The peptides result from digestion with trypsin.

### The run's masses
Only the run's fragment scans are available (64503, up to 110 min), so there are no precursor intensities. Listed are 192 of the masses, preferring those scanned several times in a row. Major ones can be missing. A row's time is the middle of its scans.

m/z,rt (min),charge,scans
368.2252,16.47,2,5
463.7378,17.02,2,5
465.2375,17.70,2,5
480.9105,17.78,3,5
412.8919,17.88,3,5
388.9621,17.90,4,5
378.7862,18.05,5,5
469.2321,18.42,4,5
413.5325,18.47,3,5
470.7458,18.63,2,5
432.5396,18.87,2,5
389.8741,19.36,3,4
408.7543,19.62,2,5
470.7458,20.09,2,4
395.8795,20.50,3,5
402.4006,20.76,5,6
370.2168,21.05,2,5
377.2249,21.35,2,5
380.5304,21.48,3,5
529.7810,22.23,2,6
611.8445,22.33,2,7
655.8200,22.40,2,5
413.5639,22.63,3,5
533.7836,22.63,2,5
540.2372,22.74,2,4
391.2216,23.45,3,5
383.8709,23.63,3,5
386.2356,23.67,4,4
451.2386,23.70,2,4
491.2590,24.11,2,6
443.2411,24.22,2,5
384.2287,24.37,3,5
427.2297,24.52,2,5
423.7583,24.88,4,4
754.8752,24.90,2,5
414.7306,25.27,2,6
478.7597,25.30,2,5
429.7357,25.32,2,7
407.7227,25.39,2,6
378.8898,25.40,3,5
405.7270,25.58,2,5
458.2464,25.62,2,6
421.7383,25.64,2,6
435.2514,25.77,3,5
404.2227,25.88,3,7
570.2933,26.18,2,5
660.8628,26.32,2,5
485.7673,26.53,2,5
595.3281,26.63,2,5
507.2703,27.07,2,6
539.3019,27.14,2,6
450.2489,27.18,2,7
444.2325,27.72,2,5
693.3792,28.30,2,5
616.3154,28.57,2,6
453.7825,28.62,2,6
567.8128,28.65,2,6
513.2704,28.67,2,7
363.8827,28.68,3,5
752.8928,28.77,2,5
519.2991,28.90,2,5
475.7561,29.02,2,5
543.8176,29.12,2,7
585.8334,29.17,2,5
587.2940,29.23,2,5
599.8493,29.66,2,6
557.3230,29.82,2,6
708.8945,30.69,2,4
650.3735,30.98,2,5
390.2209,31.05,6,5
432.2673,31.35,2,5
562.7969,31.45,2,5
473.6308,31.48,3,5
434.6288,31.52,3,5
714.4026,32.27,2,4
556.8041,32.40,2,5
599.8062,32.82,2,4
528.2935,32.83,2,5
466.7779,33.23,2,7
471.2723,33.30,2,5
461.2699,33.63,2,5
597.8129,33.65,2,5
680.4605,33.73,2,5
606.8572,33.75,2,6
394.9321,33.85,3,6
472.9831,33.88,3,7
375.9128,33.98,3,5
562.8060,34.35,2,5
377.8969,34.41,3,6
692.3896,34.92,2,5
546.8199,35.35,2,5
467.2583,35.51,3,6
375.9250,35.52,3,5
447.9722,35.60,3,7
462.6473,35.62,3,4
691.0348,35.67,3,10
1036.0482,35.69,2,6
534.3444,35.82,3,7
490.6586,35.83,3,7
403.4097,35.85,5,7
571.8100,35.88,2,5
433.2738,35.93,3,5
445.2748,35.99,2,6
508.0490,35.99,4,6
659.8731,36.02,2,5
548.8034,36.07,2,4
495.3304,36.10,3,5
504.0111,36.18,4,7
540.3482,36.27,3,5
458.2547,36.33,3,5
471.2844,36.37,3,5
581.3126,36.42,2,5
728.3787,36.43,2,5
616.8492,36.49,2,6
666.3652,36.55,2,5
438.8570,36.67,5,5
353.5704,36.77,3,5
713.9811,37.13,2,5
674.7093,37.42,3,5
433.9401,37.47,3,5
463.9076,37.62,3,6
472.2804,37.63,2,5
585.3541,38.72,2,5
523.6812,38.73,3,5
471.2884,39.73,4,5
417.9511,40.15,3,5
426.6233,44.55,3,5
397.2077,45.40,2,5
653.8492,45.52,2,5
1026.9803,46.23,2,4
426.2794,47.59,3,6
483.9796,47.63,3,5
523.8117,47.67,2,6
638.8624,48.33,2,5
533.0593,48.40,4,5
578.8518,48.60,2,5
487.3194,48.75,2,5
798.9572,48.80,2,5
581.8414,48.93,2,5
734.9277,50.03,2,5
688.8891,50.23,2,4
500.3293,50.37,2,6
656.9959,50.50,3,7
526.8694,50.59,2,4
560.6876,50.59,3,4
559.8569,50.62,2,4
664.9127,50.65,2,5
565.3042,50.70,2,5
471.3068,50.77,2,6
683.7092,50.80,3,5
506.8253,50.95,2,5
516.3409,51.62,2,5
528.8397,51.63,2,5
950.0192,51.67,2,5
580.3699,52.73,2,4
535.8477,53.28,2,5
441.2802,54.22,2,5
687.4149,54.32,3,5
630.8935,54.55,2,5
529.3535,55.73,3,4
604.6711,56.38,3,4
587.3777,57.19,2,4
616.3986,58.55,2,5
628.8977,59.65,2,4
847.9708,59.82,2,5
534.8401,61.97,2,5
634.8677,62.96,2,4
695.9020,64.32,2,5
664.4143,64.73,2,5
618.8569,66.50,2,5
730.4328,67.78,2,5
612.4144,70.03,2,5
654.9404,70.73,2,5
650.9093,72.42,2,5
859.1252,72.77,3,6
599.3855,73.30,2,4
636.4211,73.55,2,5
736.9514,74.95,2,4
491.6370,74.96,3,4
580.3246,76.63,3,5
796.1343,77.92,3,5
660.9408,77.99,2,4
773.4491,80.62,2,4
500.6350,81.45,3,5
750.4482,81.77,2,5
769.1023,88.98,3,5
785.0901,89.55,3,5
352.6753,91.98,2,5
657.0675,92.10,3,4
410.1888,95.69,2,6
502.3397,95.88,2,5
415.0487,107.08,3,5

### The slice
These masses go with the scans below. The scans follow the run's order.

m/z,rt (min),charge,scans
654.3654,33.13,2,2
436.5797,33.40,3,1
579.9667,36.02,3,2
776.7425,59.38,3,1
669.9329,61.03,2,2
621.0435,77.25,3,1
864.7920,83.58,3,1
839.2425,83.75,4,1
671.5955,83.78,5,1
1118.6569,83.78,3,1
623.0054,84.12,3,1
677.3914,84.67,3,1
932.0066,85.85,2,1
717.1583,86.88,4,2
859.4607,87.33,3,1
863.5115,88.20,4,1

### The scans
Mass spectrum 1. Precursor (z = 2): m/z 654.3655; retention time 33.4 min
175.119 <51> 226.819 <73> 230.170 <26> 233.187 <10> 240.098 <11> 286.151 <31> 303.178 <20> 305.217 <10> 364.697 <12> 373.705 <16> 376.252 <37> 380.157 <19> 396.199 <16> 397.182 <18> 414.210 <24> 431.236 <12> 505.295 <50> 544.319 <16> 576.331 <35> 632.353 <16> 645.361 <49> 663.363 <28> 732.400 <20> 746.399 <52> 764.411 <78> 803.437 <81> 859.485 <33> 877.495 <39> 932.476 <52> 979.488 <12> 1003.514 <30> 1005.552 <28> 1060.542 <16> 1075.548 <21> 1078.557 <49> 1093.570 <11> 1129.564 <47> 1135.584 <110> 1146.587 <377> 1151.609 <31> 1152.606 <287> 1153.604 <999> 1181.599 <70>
Suggested sequence: [TMTpro]-AEASTLQQR [0.99]
Identified fragments: 175.119 y(1); 286.151 y(2)-NH3; 303.178 y(2); 305.217 tag ion; 376.252 b(1); 414.210 y(3)-NH3; 431.236 y(3); 505.295 b(2); 544.319 y(4); 576.331 b(3); 663.363 b(4); 732.400 y(6); 746.399 b(5)-H2O; 764.411 b(5); 803.437 y(7); 859.485 b(6)-H2O; 877.495 b(6); 932.476 y(8); 1005.552 b(7)

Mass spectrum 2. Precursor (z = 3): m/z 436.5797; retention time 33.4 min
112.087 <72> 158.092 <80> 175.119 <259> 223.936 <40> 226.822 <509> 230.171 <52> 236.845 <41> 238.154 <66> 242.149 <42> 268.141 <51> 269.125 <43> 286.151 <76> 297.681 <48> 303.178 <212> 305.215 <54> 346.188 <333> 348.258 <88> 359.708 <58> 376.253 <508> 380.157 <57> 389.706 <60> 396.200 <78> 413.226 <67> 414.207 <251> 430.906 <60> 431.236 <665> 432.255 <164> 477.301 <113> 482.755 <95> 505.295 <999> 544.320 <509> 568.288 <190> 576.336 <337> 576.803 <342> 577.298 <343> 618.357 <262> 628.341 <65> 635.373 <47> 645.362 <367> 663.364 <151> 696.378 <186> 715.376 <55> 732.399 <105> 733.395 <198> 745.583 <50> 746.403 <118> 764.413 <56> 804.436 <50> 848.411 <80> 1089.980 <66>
Same neutral mass as scan 1, at another charge and at about the same time. Recurring here: scan 1's b(3), b(4), b(5), y(1), y(2), y(3), y(4) and y(6).
Suggested sequence: [TMTpro]-AEASTLQQR [0.99]
Identified fragments: 112.087 R-NH3 immonium; 158.092 y(1)-NH3; 175.119 y(1); 242.149 internal LQ; 286.151 y(2)-NH3; 303.178 y(2); 305.215 tag ion; 348.258 a(1); 376.253 b(1); 413.226 y(3)-H2O; 414.207 y(3)-NH3; 430.906 precursor-NH3³⁺; 431.236 y(3); 477.301 a(2); 505.295 b(2); 544.320 y(4); 576.336 b(3); 628.341 y(5)-NH3; 635.373 a(4); 663.364 b(4); 715.376 y(6)-NH3; 732.399 y(6); 746.403 b(5)-H2O; 764.413 b(5)

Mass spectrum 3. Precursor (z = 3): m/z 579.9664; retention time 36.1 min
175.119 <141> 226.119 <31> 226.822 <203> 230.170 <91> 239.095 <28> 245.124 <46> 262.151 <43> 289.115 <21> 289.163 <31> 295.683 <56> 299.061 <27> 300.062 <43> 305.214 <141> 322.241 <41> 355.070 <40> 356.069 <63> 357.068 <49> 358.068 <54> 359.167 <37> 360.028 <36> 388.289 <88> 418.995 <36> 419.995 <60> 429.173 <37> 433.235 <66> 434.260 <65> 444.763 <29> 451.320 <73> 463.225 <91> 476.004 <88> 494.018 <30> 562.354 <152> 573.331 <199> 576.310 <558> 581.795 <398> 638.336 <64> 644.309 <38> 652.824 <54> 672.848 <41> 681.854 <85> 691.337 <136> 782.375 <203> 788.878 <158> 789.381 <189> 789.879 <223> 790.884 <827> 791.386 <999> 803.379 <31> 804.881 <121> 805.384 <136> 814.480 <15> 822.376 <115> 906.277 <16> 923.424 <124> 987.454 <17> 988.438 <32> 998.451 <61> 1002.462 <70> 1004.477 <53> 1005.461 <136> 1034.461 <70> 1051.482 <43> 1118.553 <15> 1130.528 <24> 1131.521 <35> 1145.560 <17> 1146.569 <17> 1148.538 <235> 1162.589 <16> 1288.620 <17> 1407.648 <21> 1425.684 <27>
Suggested sequence: [TMTpro]-ERPQTMDISNSR [0.99]
Identified fragments: 175.119 y(1); 245.124 y(2)-NH3; 262.151 y(2); 289.115 internal SNS; 295.683 b(2)²⁺; 305.214 tag ion; 359.167 y(3)-NH3; 434.260 b(1); 463.225 y(4); 573.331 b(2)-NH3; 576.310 y(5); 581.795 b(7)²⁺; 638.336 b(8)²⁺; 644.309 y(11)-NH3²⁺; 652.824 y(11)²⁺; 672.848 b(9)-H2O²⁺; 681.854 b(9)²⁺; 691.337 y(6); 822.376 y(7); 923.424 y(8); 1034.461 y(9)-NH3; 1051.482 y(9); 1130.528 y(10)-H2O; 1145.560 b(7)-NH3; 1146.569 b(7)-NH3 M+1; 1148.538 y(10); 1162.589 b(7)

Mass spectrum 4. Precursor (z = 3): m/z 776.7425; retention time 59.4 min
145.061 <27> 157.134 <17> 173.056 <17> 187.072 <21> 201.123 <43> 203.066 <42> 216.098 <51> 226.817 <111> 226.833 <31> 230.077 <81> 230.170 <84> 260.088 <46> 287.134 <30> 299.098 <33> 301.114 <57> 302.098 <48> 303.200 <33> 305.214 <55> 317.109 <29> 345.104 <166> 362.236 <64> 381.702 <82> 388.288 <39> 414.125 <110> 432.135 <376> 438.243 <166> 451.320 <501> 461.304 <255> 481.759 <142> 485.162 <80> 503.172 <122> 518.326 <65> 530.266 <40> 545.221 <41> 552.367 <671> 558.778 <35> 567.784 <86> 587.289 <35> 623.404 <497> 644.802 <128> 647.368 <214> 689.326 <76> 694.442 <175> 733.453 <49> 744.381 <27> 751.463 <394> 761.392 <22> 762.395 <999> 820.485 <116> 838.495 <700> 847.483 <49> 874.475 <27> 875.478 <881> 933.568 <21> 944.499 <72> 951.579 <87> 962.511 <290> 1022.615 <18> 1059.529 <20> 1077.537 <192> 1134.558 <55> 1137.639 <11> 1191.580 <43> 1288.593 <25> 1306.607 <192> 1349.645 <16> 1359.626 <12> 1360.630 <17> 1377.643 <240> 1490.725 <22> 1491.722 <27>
Suggested sequence: [TMTpro]-GVGEDISDGGN[Deamidated]AISGAATK[TMTpro] [0.99]
Identified fragments: 145.061 internal SG; 173.056 internal DG; 187.072 internal GE; 201.123 internal IS; 203.066 internal SD; 216.098 internal SGA; 230.077 internal DGG; 260.088 internal SDG; 287.134 internal SGAA; 301.114 internal GGN[Deamidated]A; 302.098 internal GED; 303.200 y(3)-H2O²⁺; 305.214 tag ion; 317.109 internal SDGG; 345.104 internal DGGN[Deamidated]; 362.236 b(1); 451.320 y(1); 461.304 b(2); 518.326 b(3); 552.367 y(2); 623.404 y(3); 647.368 b(4); 694.442 y(4); 733.453 y(5)-H2O; 744.381 b(5)-H2O; 751.463 y(5); 762.395 b(5); 820.485 y(6)-H2O; 838.495 y(6); 847.483 a(6); 875.478 b(6); 933.568 y(7)-H2O; 944.499 b(7)-H2O; 951.579 y(7); 962.511 b(7); 1022.615 y(8); 1059.529 b(8)-H2O; 1077.537 b(8); 1134.558 b(9); 1137.639 y(9); 1191.580 b(10); 1288.593 b(11)-H2O; 1306.607 b(11); 1349.645 a(12); 1359.626 b(12)-H2O; 1360.630 b(12)-H2O M+1; 1377.643 b(12); 1490.725 b(13); 1491.722 b(13) M+1

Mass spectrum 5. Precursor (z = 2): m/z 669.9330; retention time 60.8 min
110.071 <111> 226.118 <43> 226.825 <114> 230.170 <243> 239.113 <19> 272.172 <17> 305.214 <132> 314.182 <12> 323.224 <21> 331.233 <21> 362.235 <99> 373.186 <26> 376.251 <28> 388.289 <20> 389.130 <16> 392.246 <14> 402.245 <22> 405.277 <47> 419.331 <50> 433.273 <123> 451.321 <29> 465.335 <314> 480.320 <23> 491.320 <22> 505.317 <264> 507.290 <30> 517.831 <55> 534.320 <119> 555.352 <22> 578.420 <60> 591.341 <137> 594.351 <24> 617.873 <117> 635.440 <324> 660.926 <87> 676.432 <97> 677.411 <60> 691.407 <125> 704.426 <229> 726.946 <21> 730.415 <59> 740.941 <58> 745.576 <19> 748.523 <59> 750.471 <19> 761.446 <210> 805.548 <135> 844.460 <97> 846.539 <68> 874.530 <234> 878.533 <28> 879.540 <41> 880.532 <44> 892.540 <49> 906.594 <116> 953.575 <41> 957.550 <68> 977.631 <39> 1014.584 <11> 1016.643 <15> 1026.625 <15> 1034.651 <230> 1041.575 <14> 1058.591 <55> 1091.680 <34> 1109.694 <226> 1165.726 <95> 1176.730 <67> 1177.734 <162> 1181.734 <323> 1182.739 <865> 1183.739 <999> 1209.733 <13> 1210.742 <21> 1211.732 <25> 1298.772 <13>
Suggested sequence: not identified

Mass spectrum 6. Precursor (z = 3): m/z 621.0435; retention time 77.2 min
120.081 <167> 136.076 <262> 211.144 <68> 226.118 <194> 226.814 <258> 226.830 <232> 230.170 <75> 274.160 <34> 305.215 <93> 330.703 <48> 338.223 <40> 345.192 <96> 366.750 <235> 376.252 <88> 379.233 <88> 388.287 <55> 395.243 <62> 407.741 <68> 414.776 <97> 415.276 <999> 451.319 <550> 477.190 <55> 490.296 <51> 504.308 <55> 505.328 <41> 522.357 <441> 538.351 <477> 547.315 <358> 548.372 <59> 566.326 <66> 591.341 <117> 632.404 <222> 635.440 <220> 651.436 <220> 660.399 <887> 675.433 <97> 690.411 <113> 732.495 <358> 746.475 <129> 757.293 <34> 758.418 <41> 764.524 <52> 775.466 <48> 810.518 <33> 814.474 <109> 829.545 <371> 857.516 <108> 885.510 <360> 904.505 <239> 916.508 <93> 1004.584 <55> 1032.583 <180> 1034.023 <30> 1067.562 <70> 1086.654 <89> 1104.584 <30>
Suggested sequence: [TMTpro]-GQGLPGAFPPLAK[TMTpro] [0.99]
Identified fragments: 120.081 F immonium; 211.144 internal LP; 226.118 internal PGA; 305.215 tag ion; 366.750 y(4)²⁺; 379.233 internal PPLA; 415.276 y(5)²⁺; 451.319 y(1); 490.296 b(2); 505.328 y(2)-NH3; 522.357 y(2); 547.315 b(3); 632.404 a(4); 635.440 y(3); 660.399 b(4); 732.495 y(4); 814.474 b(6); 829.545 y(5); 857.516 a(7); 885.510 b(7); 1004.584 a(8); 1032.583 b(8)

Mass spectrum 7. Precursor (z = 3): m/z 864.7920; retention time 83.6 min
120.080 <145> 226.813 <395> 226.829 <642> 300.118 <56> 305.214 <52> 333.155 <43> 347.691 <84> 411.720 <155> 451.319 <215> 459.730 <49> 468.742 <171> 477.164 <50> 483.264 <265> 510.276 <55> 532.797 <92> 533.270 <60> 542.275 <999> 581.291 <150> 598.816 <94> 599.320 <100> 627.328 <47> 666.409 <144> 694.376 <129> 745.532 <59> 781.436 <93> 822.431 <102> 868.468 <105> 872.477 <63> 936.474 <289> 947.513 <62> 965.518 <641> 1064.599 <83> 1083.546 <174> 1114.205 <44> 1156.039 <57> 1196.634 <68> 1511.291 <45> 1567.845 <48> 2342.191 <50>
Suggested sequence: [TMTpro]-M[Oxidation]ELQNFIGGAFVPSDSQK[TMTpro] [0.99]
Identified fragments: 120.080 F immonium; 300.118 internal PSD; 305.214 tag ion; 333.155 internal GGAF; 451.319 y(1); 483.264 y(6)²⁺; 532.797 y(7)²⁺; 581.291 b(2); 666.409 y(3); 694.376 b(3); 781.436 y(4); 822.431 b(4); 868.468 y(5); 872.477 b(5)-CH4SO; 936.474 b(5); 947.513 y(6)-H2O; 965.518 y(6); 1064.599 y(7); 1083.546 b(6); 1196.634 b(7)

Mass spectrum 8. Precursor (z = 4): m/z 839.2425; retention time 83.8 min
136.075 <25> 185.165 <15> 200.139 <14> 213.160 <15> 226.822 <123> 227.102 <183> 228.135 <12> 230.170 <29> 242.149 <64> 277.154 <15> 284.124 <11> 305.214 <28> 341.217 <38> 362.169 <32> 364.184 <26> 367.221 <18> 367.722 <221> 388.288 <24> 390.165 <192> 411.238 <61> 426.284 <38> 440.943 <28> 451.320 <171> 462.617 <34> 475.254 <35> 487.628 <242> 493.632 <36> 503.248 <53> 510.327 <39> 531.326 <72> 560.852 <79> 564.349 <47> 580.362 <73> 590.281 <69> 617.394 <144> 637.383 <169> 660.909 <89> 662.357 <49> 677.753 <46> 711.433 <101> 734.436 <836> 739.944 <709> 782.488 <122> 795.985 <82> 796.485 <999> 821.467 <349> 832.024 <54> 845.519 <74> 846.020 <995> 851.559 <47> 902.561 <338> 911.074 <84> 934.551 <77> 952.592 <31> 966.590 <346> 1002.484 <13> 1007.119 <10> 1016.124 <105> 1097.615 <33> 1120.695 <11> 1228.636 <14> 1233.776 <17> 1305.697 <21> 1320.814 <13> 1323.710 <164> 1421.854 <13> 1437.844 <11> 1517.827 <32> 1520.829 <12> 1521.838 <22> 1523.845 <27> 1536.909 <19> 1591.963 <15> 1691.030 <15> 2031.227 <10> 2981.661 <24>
Suggested sequence: [TMTpro]-NK[TMTpro]PATLSTGLVIQVPEYLSPGEK[TMTpro] [0.99]
Identified fragments: 136.075 Y immonium; 185.165 internal LV-CO; 200.139 internal QV-CO; 213.160 internal LV; 227.102 internal PE; 228.135 internal QV; 242.149 internal IQ; 277.154 internal YL; 284.124 internal PGE; 305.214 tag ion; 341.217 internal VIQ; 364.184 internal YLS; 367.722 y(4)²⁺; 390.165 internal PEY; 411.238 y(5)²⁺; 426.284 b(2)²⁺; 451.320 y(1); 503.248 internal PEYL; 510.327 b(4)²⁺; 560.852 b(5)²⁺; 580.362 y(2); 590.281 internal PEYLS; 617.394 b(6)²⁺; 637.383 y(3); 660.909 b(7)²⁺; 662.357 y(9)²⁺; 711.433 b(8)²⁺; 734.436 y(4); 739.944 b(9)²⁺; 796.485 b(10)²⁺; 821.467 y(5); 846.020 b(11)²⁺; 851.559 b(2); 902.561 b(12)²⁺; 934.551 y(6); 966.590 b(13)²⁺; 1007.119 b(14)-H2O²⁺; 1016.124 b(14)²⁺; 1097.615 y(7); 1120.695 b(5); 1233.776 b(6); 1305.697 y(9)-H2O; 1320.814 b(7); 1323.710 y(9); 1421.854 b(8); 1591.963 b(10); 1691.030 b(11); 2031.227 b(14)

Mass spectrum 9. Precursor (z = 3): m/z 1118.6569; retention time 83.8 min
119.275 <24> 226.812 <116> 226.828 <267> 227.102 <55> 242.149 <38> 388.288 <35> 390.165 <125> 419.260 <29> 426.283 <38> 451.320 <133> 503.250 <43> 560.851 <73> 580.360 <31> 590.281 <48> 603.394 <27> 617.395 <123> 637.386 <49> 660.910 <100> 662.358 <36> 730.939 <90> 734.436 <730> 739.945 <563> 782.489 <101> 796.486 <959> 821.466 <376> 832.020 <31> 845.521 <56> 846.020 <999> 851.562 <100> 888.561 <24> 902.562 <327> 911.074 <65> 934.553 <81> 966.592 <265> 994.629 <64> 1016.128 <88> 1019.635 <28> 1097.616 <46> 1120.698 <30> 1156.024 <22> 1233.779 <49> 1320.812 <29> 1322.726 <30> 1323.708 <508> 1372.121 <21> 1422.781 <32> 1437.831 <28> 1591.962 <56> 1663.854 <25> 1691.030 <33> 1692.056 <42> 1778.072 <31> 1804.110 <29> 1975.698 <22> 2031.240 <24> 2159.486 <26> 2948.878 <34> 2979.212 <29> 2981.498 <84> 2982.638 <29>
Same neutral mass as scan 8, at another charge and at about the same time. The peaks in common include that scan's y(2), y(3), y(4), y(5), y(6), y(7), y(9) and y(9)²⁺.
Suggested sequence: [TMTpro]-NK[TMTpro]PATLSTGLVIQVPEYLSPGEK[TMTpro] [0.99]
Identified fragments: 227.102 internal PE; 242.149 internal IQ; 390.165 internal PEY; 419.260 b(1); 426.283 b(2)²⁺; 451.320 y(1); 503.250 internal PEYL; 560.851 b(5)²⁺; 580.360 y(2); 590.281 internal PEYLS; 617.395 b(6)²⁺; 637.386 y(3); 660.910 b(7)²⁺; 662.358 y(9)²⁺; 730.939 b(9)-H2O²⁺; 734.436 y(4); 739.945 b(9)²⁺; 796.486 b(10)²⁺; 821.466 y(5); 846.020 b(11)²⁺; 851.562 b(2); 902.562 b(12)²⁺; 934.553 y(6); 966.592 b(13)²⁺; 1016.128 b(14)²⁺; 1097.616 y(7); 1120.698 b(5); 1233.779 b(6); 1320.812 b(7); 1323.708 y(9); 1422.781 y(10); 1591.962 b(10); 1691.030 b(11); 1804.110 b(12); 2031.240 b(14)

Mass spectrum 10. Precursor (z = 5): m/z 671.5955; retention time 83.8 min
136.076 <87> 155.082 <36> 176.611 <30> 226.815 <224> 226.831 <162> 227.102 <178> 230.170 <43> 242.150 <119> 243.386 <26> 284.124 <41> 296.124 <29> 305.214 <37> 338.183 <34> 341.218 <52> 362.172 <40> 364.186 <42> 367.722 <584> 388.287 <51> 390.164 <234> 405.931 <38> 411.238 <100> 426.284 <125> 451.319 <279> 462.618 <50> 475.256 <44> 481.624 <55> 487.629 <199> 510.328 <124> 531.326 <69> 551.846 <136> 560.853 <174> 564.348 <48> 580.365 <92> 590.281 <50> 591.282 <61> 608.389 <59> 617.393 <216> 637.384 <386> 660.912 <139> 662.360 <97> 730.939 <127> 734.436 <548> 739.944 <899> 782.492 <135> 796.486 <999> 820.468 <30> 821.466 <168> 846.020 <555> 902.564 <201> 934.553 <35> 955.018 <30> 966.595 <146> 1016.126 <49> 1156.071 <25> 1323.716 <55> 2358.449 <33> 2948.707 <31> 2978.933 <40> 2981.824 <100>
Same neutral mass as scan 8, at another charge and at about the same time. Recurring here: that scan's y(3), y(4), y(4)²⁺, y(5), y(5)²⁺, y(6), y(9) and y(9)²⁺.
Suggested sequence: [TMTpro]-NK[TMTpro]PATLSTGLVIQVPEYLSPGEK[TMTpro] [0.99]
Identified fragments: 136.076 Y immonium; 155.082 internal PG; 227.102 internal PE; 242.150 internal IQ; 284.124 internal PGE; 305.214 tag ion; 341.218 internal VIQ; 364.186 internal YLS; 367.722 y(4)²⁺; 390.164 internal PEY; 411.238 y(5)²⁺; 426.284 b(2)²⁺; 451.319 y(1); 510.328 b(4)²⁺; 551.846 b(5)-H2O²⁺; 560.853 b(5)²⁺; 580.365 y(2); 590.281 internal PEYLS; 608.389 b(6)-H2O²⁺; 617.393 b(6)²⁺; 637.384 y(3); 660.912 b(7)²⁺; 662.360 y(9)²⁺; 730.939 b(9)-H2O²⁺; 734.436 y(4); 739.944 b(9)²⁺; 796.486 b(10)²⁺; 821.466 y(5); 846.020 b(11)²⁺; 902.564 b(12)²⁺; 934.553 y(6); 966.595 b(13)²⁺; 1016.126 b(14)²⁺; 1323.716 y(9)

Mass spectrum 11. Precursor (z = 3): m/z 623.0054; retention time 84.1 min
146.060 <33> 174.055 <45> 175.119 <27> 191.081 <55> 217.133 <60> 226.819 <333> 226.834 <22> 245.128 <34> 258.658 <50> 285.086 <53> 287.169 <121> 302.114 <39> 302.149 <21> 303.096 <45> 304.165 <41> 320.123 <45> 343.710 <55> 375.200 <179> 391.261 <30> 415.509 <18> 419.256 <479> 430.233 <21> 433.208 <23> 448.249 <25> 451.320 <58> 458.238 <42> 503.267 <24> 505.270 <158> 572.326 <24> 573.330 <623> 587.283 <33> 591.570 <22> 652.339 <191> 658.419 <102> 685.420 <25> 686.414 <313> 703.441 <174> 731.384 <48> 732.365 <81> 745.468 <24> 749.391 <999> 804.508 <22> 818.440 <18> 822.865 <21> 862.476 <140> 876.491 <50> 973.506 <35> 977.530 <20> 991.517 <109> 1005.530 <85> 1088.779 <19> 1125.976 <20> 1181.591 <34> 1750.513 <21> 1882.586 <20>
Suggested sequence: [TMTpro]-NPGLW[Trp->Kynurenin]ELPFGTTAR [0.90]
Identified fragments: 175.119 y(1); 217.133 internal PF-CO; 245.128 internal PF; 302.114 internal W[Trp->Kynurenin]E-H2O; 302.149 internal PFG; 304.165 internal LW[Trp->Kynurenin]; 320.123 internal W[Trp->Kynurenin]E; 375.200 y(7)²⁺; 391.261 a(1); 419.256 b(1); 433.208 internal LW[Trp->Kynurenin]E; 448.249 y(4); 458.238 internal PGLW[Trp->Kynurenin]; 505.270 y(5); 573.330 b(3); 587.283 internal PGLW[Trp->Kynurenin]E; 652.339 y(6); 658.419 a(4); 686.414 b(4); 731.384 y(7)-H2O; 732.365 y(7)-NH3; 749.391 y(7); 862.476 y(8); 876.491 b(5); 973.506 y(9)-H2O; 977.530 a(6); 991.517 y(9); 1005.530 b(6); 1181.591 y(10)

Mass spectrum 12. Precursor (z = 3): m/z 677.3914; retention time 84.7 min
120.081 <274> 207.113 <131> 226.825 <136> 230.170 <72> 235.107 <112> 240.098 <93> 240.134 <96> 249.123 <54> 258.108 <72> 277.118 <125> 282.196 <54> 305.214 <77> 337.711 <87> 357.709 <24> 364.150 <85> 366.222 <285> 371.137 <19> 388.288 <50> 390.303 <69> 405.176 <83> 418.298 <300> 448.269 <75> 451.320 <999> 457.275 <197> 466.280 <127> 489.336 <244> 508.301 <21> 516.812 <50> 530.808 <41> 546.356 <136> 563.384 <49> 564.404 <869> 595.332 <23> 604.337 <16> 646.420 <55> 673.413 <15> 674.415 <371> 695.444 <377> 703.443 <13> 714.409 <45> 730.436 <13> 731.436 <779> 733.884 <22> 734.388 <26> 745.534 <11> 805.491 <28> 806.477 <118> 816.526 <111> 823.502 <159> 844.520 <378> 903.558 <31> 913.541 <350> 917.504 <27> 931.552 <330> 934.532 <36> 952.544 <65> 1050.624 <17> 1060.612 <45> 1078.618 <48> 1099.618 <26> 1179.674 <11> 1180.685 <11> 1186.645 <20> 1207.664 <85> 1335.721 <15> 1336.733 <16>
Suggested sequence: [TMTpro]-IAGQGLSFEQMLK[TMTpro] [0.99]
Identified fragments: 120.081 F immonium; 207.113 internal SF-CO; 235.107 internal SF; 240.098 internal EQ-H2O; 249.123 internal FE-CO; 258.108 internal EQ; 277.118 internal FE; 305.214 tag ion; 364.150 internal SFE; 390.303 a(1); 405.176 internal FEQ; 418.298 b(1); 451.320 y(1); 489.336 b(2); 546.356 b(3); 564.404 y(2); 646.420 a(4); 674.415 b(4); 695.444 y(3); 703.443 a(5); 714.409 b(5)-NH3; 731.436 b(5); 734.388 y(10)-NH3²⁺; 805.491 y(4)-H2O; 806.477 y(4)-NH3; 816.526 a(6); 823.502 y(4); 844.520 b(6); 903.558 a(7); 913.541 b(7)-H2O; 931.552 b(7); 934.532 y(5)-H2O; 952.544 y(5); 1050.624 a(8); 1060.612 b(8)-H2O; 1078.618 b(8); 1099.618 y(6); 1179.674 a(9); 1180.685 a(9) M+1; 1186.645 y(7); 1207.664 b(9); 1335.721 b(10); 1336.733 b(10) M+1

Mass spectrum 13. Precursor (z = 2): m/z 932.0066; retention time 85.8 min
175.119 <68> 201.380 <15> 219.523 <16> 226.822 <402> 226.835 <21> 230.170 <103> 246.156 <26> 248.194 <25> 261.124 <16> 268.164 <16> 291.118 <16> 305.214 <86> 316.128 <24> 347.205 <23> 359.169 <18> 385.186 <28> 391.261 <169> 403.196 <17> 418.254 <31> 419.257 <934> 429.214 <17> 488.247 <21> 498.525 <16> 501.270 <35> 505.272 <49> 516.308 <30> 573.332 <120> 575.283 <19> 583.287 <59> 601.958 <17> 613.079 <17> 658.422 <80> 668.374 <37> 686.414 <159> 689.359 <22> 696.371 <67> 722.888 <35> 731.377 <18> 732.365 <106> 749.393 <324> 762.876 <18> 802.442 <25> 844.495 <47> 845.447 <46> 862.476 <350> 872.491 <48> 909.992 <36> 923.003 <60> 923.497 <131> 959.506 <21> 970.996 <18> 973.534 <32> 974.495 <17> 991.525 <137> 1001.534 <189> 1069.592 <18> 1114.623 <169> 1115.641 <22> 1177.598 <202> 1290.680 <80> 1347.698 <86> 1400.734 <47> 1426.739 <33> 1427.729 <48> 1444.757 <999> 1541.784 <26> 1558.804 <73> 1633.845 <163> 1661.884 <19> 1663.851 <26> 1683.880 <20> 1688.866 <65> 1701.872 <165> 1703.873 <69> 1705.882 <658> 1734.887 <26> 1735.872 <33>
Compared with scan 11, this peptide measures about 4.00 Da lighter. The peaks in common include scan 11's b(1), b(3), b(4), y(1), y(5), y(7), y(8) and y(9). Moved by the same mass: scan 11's b(5) to 872.491, b(6) to 1001.534, y(10) to 1177.598.
Suggested sequence: [TMTpro]-NPGLWELPFGTTAR [0.99]
Identified fragments: 175.119 y(1); 246.156 y(2); 268.164 internal PGL; 305.214 tag ion; 316.128 internal WE; 347.205 y(3); 391.261 a(1); 403.196 internal PFGT; 419.257 b(1); 429.214 internal LWE; 488.247 y(5)-NH3; 505.272 y(5); 516.308 b(2); 573.332 b(3); 575.283 internal PFGTTA; 583.287 internal PGLWE; 658.422 a(4); 686.414 b(4); 696.371 internal PGLWEL; 722.888 y(13)²⁺; 731.377 y(7)-H2O; 732.365 y(7)-NH3; 749.393 y(7); 844.495 a(5); 845.447 y(8)-NH3; 862.476 y(8); 872.491 b(5); 923.003 precursor-H2O²⁺; 923.497 precursor-NH3²⁺; 974.495 y(9)-NH3; 991.525 y(9); 1001.534 b(6); 1114.623 b(7); 1177.598 y(10); 1290.680 y(11); 1347.698 y(12); 1426.739 y(13)-H2O; 1427.729 y(13)-NH3; 1444.757 y(13)

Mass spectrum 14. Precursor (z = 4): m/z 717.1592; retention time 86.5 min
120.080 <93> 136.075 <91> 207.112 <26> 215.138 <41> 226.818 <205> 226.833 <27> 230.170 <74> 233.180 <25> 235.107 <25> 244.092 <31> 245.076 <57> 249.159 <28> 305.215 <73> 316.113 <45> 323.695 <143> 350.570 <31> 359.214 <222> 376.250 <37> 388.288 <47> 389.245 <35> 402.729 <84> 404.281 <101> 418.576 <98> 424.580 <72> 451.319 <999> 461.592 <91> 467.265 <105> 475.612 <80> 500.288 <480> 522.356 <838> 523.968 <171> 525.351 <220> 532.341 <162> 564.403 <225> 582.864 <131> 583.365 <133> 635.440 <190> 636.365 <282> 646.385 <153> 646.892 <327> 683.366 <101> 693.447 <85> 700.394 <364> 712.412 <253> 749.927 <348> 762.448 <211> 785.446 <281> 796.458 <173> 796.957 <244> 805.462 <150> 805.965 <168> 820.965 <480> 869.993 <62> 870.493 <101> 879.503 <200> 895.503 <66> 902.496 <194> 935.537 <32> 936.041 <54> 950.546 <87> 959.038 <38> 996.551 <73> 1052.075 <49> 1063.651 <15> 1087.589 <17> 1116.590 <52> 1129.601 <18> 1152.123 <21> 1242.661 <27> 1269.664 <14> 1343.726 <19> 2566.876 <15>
Suggested sequence: [TMTpro]-AQLK[TMTpro]DQMVSFLTSDEIK[TMTpro] [0.99]
Identified fragments: 120.080 F immonium; 305.215 tag ion; 376.250 b(1); 451.319 y(1); 525.351 b(4)²⁺; 564.403 y(2); 582.864 b(5)²⁺; 583.365 b(5)²⁺ M+1; 646.892 b(6)²⁺; 693.447 y(3); 712.412 b(7)²⁺; 796.458 b(9)-H2O²⁺; 796.957 b(9)-NH3²⁺; 805.462 b(9)²⁺; 805.965 b(9)²⁺ M+1; 869.993 b(10)-H2O²⁺; 870.493 b(10)-H2O²⁺ M+1; 895.503 y(5); 935.537 b(11)²⁺; 936.041 b(11)²⁺ M+1; 996.551 y(6); 1343.726 y(9)

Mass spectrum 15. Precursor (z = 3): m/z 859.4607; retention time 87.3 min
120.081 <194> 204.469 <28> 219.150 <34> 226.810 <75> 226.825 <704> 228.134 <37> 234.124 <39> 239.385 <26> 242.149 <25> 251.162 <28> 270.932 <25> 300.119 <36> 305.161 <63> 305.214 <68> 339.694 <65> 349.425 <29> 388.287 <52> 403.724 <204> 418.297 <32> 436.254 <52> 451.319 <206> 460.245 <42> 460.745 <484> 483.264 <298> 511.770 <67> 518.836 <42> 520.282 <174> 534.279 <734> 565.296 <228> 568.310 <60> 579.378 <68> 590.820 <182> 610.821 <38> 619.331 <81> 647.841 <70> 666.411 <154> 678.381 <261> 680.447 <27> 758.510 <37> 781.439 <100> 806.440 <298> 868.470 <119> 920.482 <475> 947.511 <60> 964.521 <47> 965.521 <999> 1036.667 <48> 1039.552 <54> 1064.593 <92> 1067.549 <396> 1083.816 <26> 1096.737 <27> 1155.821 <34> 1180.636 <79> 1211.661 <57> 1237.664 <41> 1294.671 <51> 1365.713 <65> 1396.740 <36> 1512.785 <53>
Against scan 7, this peptide measures about 15.99 Da lighter. The peaks in common include that scan's y(1), y(3), y(4), y(5), y(6), y(6)²⁺ and y(7). Shifted by that mass: scan 7's b(2) to 565.296, b(3) to 678.381, b(4) to 806.440, b(5) to 920.482, b(6) to 1067.549.
Suggested sequence: [TMTpro]-MELQNFIGGAFVPSDSQK[TMTpro] [0.99]
Identified fragments: 120.081 F immonium; 228.134 internal IGG; 242.149 internal LQ; 300.119 internal PSD; 305.214 tag ion; 436.254 b(1); 451.319 y(1); 483.264 y(6)²⁺; 565.296 b(2); 579.378 y(2); 666.411 y(3); 678.381 b(3); 781.439 y(4); 806.440 b(4); 868.470 y(5); 920.482 b(5); 947.511 y(6)-H2O; 965.521 y(6); 1039.552 a(6); 1064.593 y(7); 1067.549 b(6); 1180.636 b(7); 1211.661 y(8); 1237.664 b(8); 1294.671 b(9); 1365.713 b(10); 1396.740 y(11); 1512.785 b(11)

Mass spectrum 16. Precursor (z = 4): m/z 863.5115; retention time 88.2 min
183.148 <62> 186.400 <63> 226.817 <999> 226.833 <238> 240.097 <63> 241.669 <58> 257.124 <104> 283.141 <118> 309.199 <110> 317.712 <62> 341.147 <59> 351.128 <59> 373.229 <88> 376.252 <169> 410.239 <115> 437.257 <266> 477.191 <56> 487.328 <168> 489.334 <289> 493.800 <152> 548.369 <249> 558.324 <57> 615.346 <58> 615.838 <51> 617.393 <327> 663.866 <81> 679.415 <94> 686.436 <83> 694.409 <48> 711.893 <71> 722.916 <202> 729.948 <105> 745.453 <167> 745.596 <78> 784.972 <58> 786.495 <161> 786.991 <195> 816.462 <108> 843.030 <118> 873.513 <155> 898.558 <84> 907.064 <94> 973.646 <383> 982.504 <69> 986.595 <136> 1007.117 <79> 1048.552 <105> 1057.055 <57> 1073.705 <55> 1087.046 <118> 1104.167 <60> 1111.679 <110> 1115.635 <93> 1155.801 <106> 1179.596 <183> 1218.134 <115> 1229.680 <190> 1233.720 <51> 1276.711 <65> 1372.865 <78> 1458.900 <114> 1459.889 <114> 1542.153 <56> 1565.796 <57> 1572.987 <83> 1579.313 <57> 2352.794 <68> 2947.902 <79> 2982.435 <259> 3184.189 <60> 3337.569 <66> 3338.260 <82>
Suggested sequence: [TMTpro]-AIQQQIENPLAQQILSGELVPGK[TMTpro]VIR [0.99]
Identified fragments: 341.147 internal ENP; 376.252 b(1); 410.239 internal PLAQ; 487.328 y(6)²⁺; 489.334 b(2); 617.393 b(3); 686.436 y(10)²⁺; 729.948 y(11)²⁺; 745.453 b(4); 786.495 y(12)²⁺; 786.991 y(12)²⁺ M+1; 843.030 y(13)²⁺; 873.513 b(5); 898.558 y(14)-NH3²⁺; 907.064 y(14)²⁺; 973.646 y(6); 986.595 b(6); 1111.679 y(18)²⁺; 1115.635 b(7); 1229.680 b(8); 1458.900 y(11)

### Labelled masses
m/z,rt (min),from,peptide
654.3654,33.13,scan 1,[TMTpro]-AEASTLQQR
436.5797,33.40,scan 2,[TMTpro]-AEASTLQQR
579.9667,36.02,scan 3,[TMTpro]-ERPQTMDISNSR
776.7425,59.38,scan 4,[TMTpro]-GVGEDISDGGN[Deamidated]AISGAATK[TMTpro]
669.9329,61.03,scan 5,unknown
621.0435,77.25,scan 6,[TMTpro]-GQGLPGAFPPLAK[TMTpro]
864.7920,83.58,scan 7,[TMTpro]-M[Oxidation]ELQNFIGGAFVPSDSQK[TMTpro]
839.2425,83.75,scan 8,[TMTpro]-NK[TMTpro]PATLSTGLVIQVPEYLSPGEK[TMTpro]
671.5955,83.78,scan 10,[TMTpro]-NK[TMTpro]PATLSTGLVIQVPEYLSPGEK[TMTpro]
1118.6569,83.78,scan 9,[TMTpro]-NK[TMTpro]PATLSTGLVIQVPEYLSPGEK[TMTpro]
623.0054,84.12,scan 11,[TMTpro]-NPGLW[Trp->Kynurenin]ELPFGTTAR
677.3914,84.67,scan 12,[TMTpro]-IAGQGLSFEQMLK[TMTpro]
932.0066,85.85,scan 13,[TMTpro]-NPGLWELPFGTTAR
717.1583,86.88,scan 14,[TMTpro]-AQLK[TMTpro]DQMVSFLTSDEIK[TMTpro]
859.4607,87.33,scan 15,[TMTpro]-MELQNFIGGAFVPSDSQK[TMTpro]
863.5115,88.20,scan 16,[TMTpro]-AIQQQIENPLAQQILSGELVPGK[TMTpro]VIR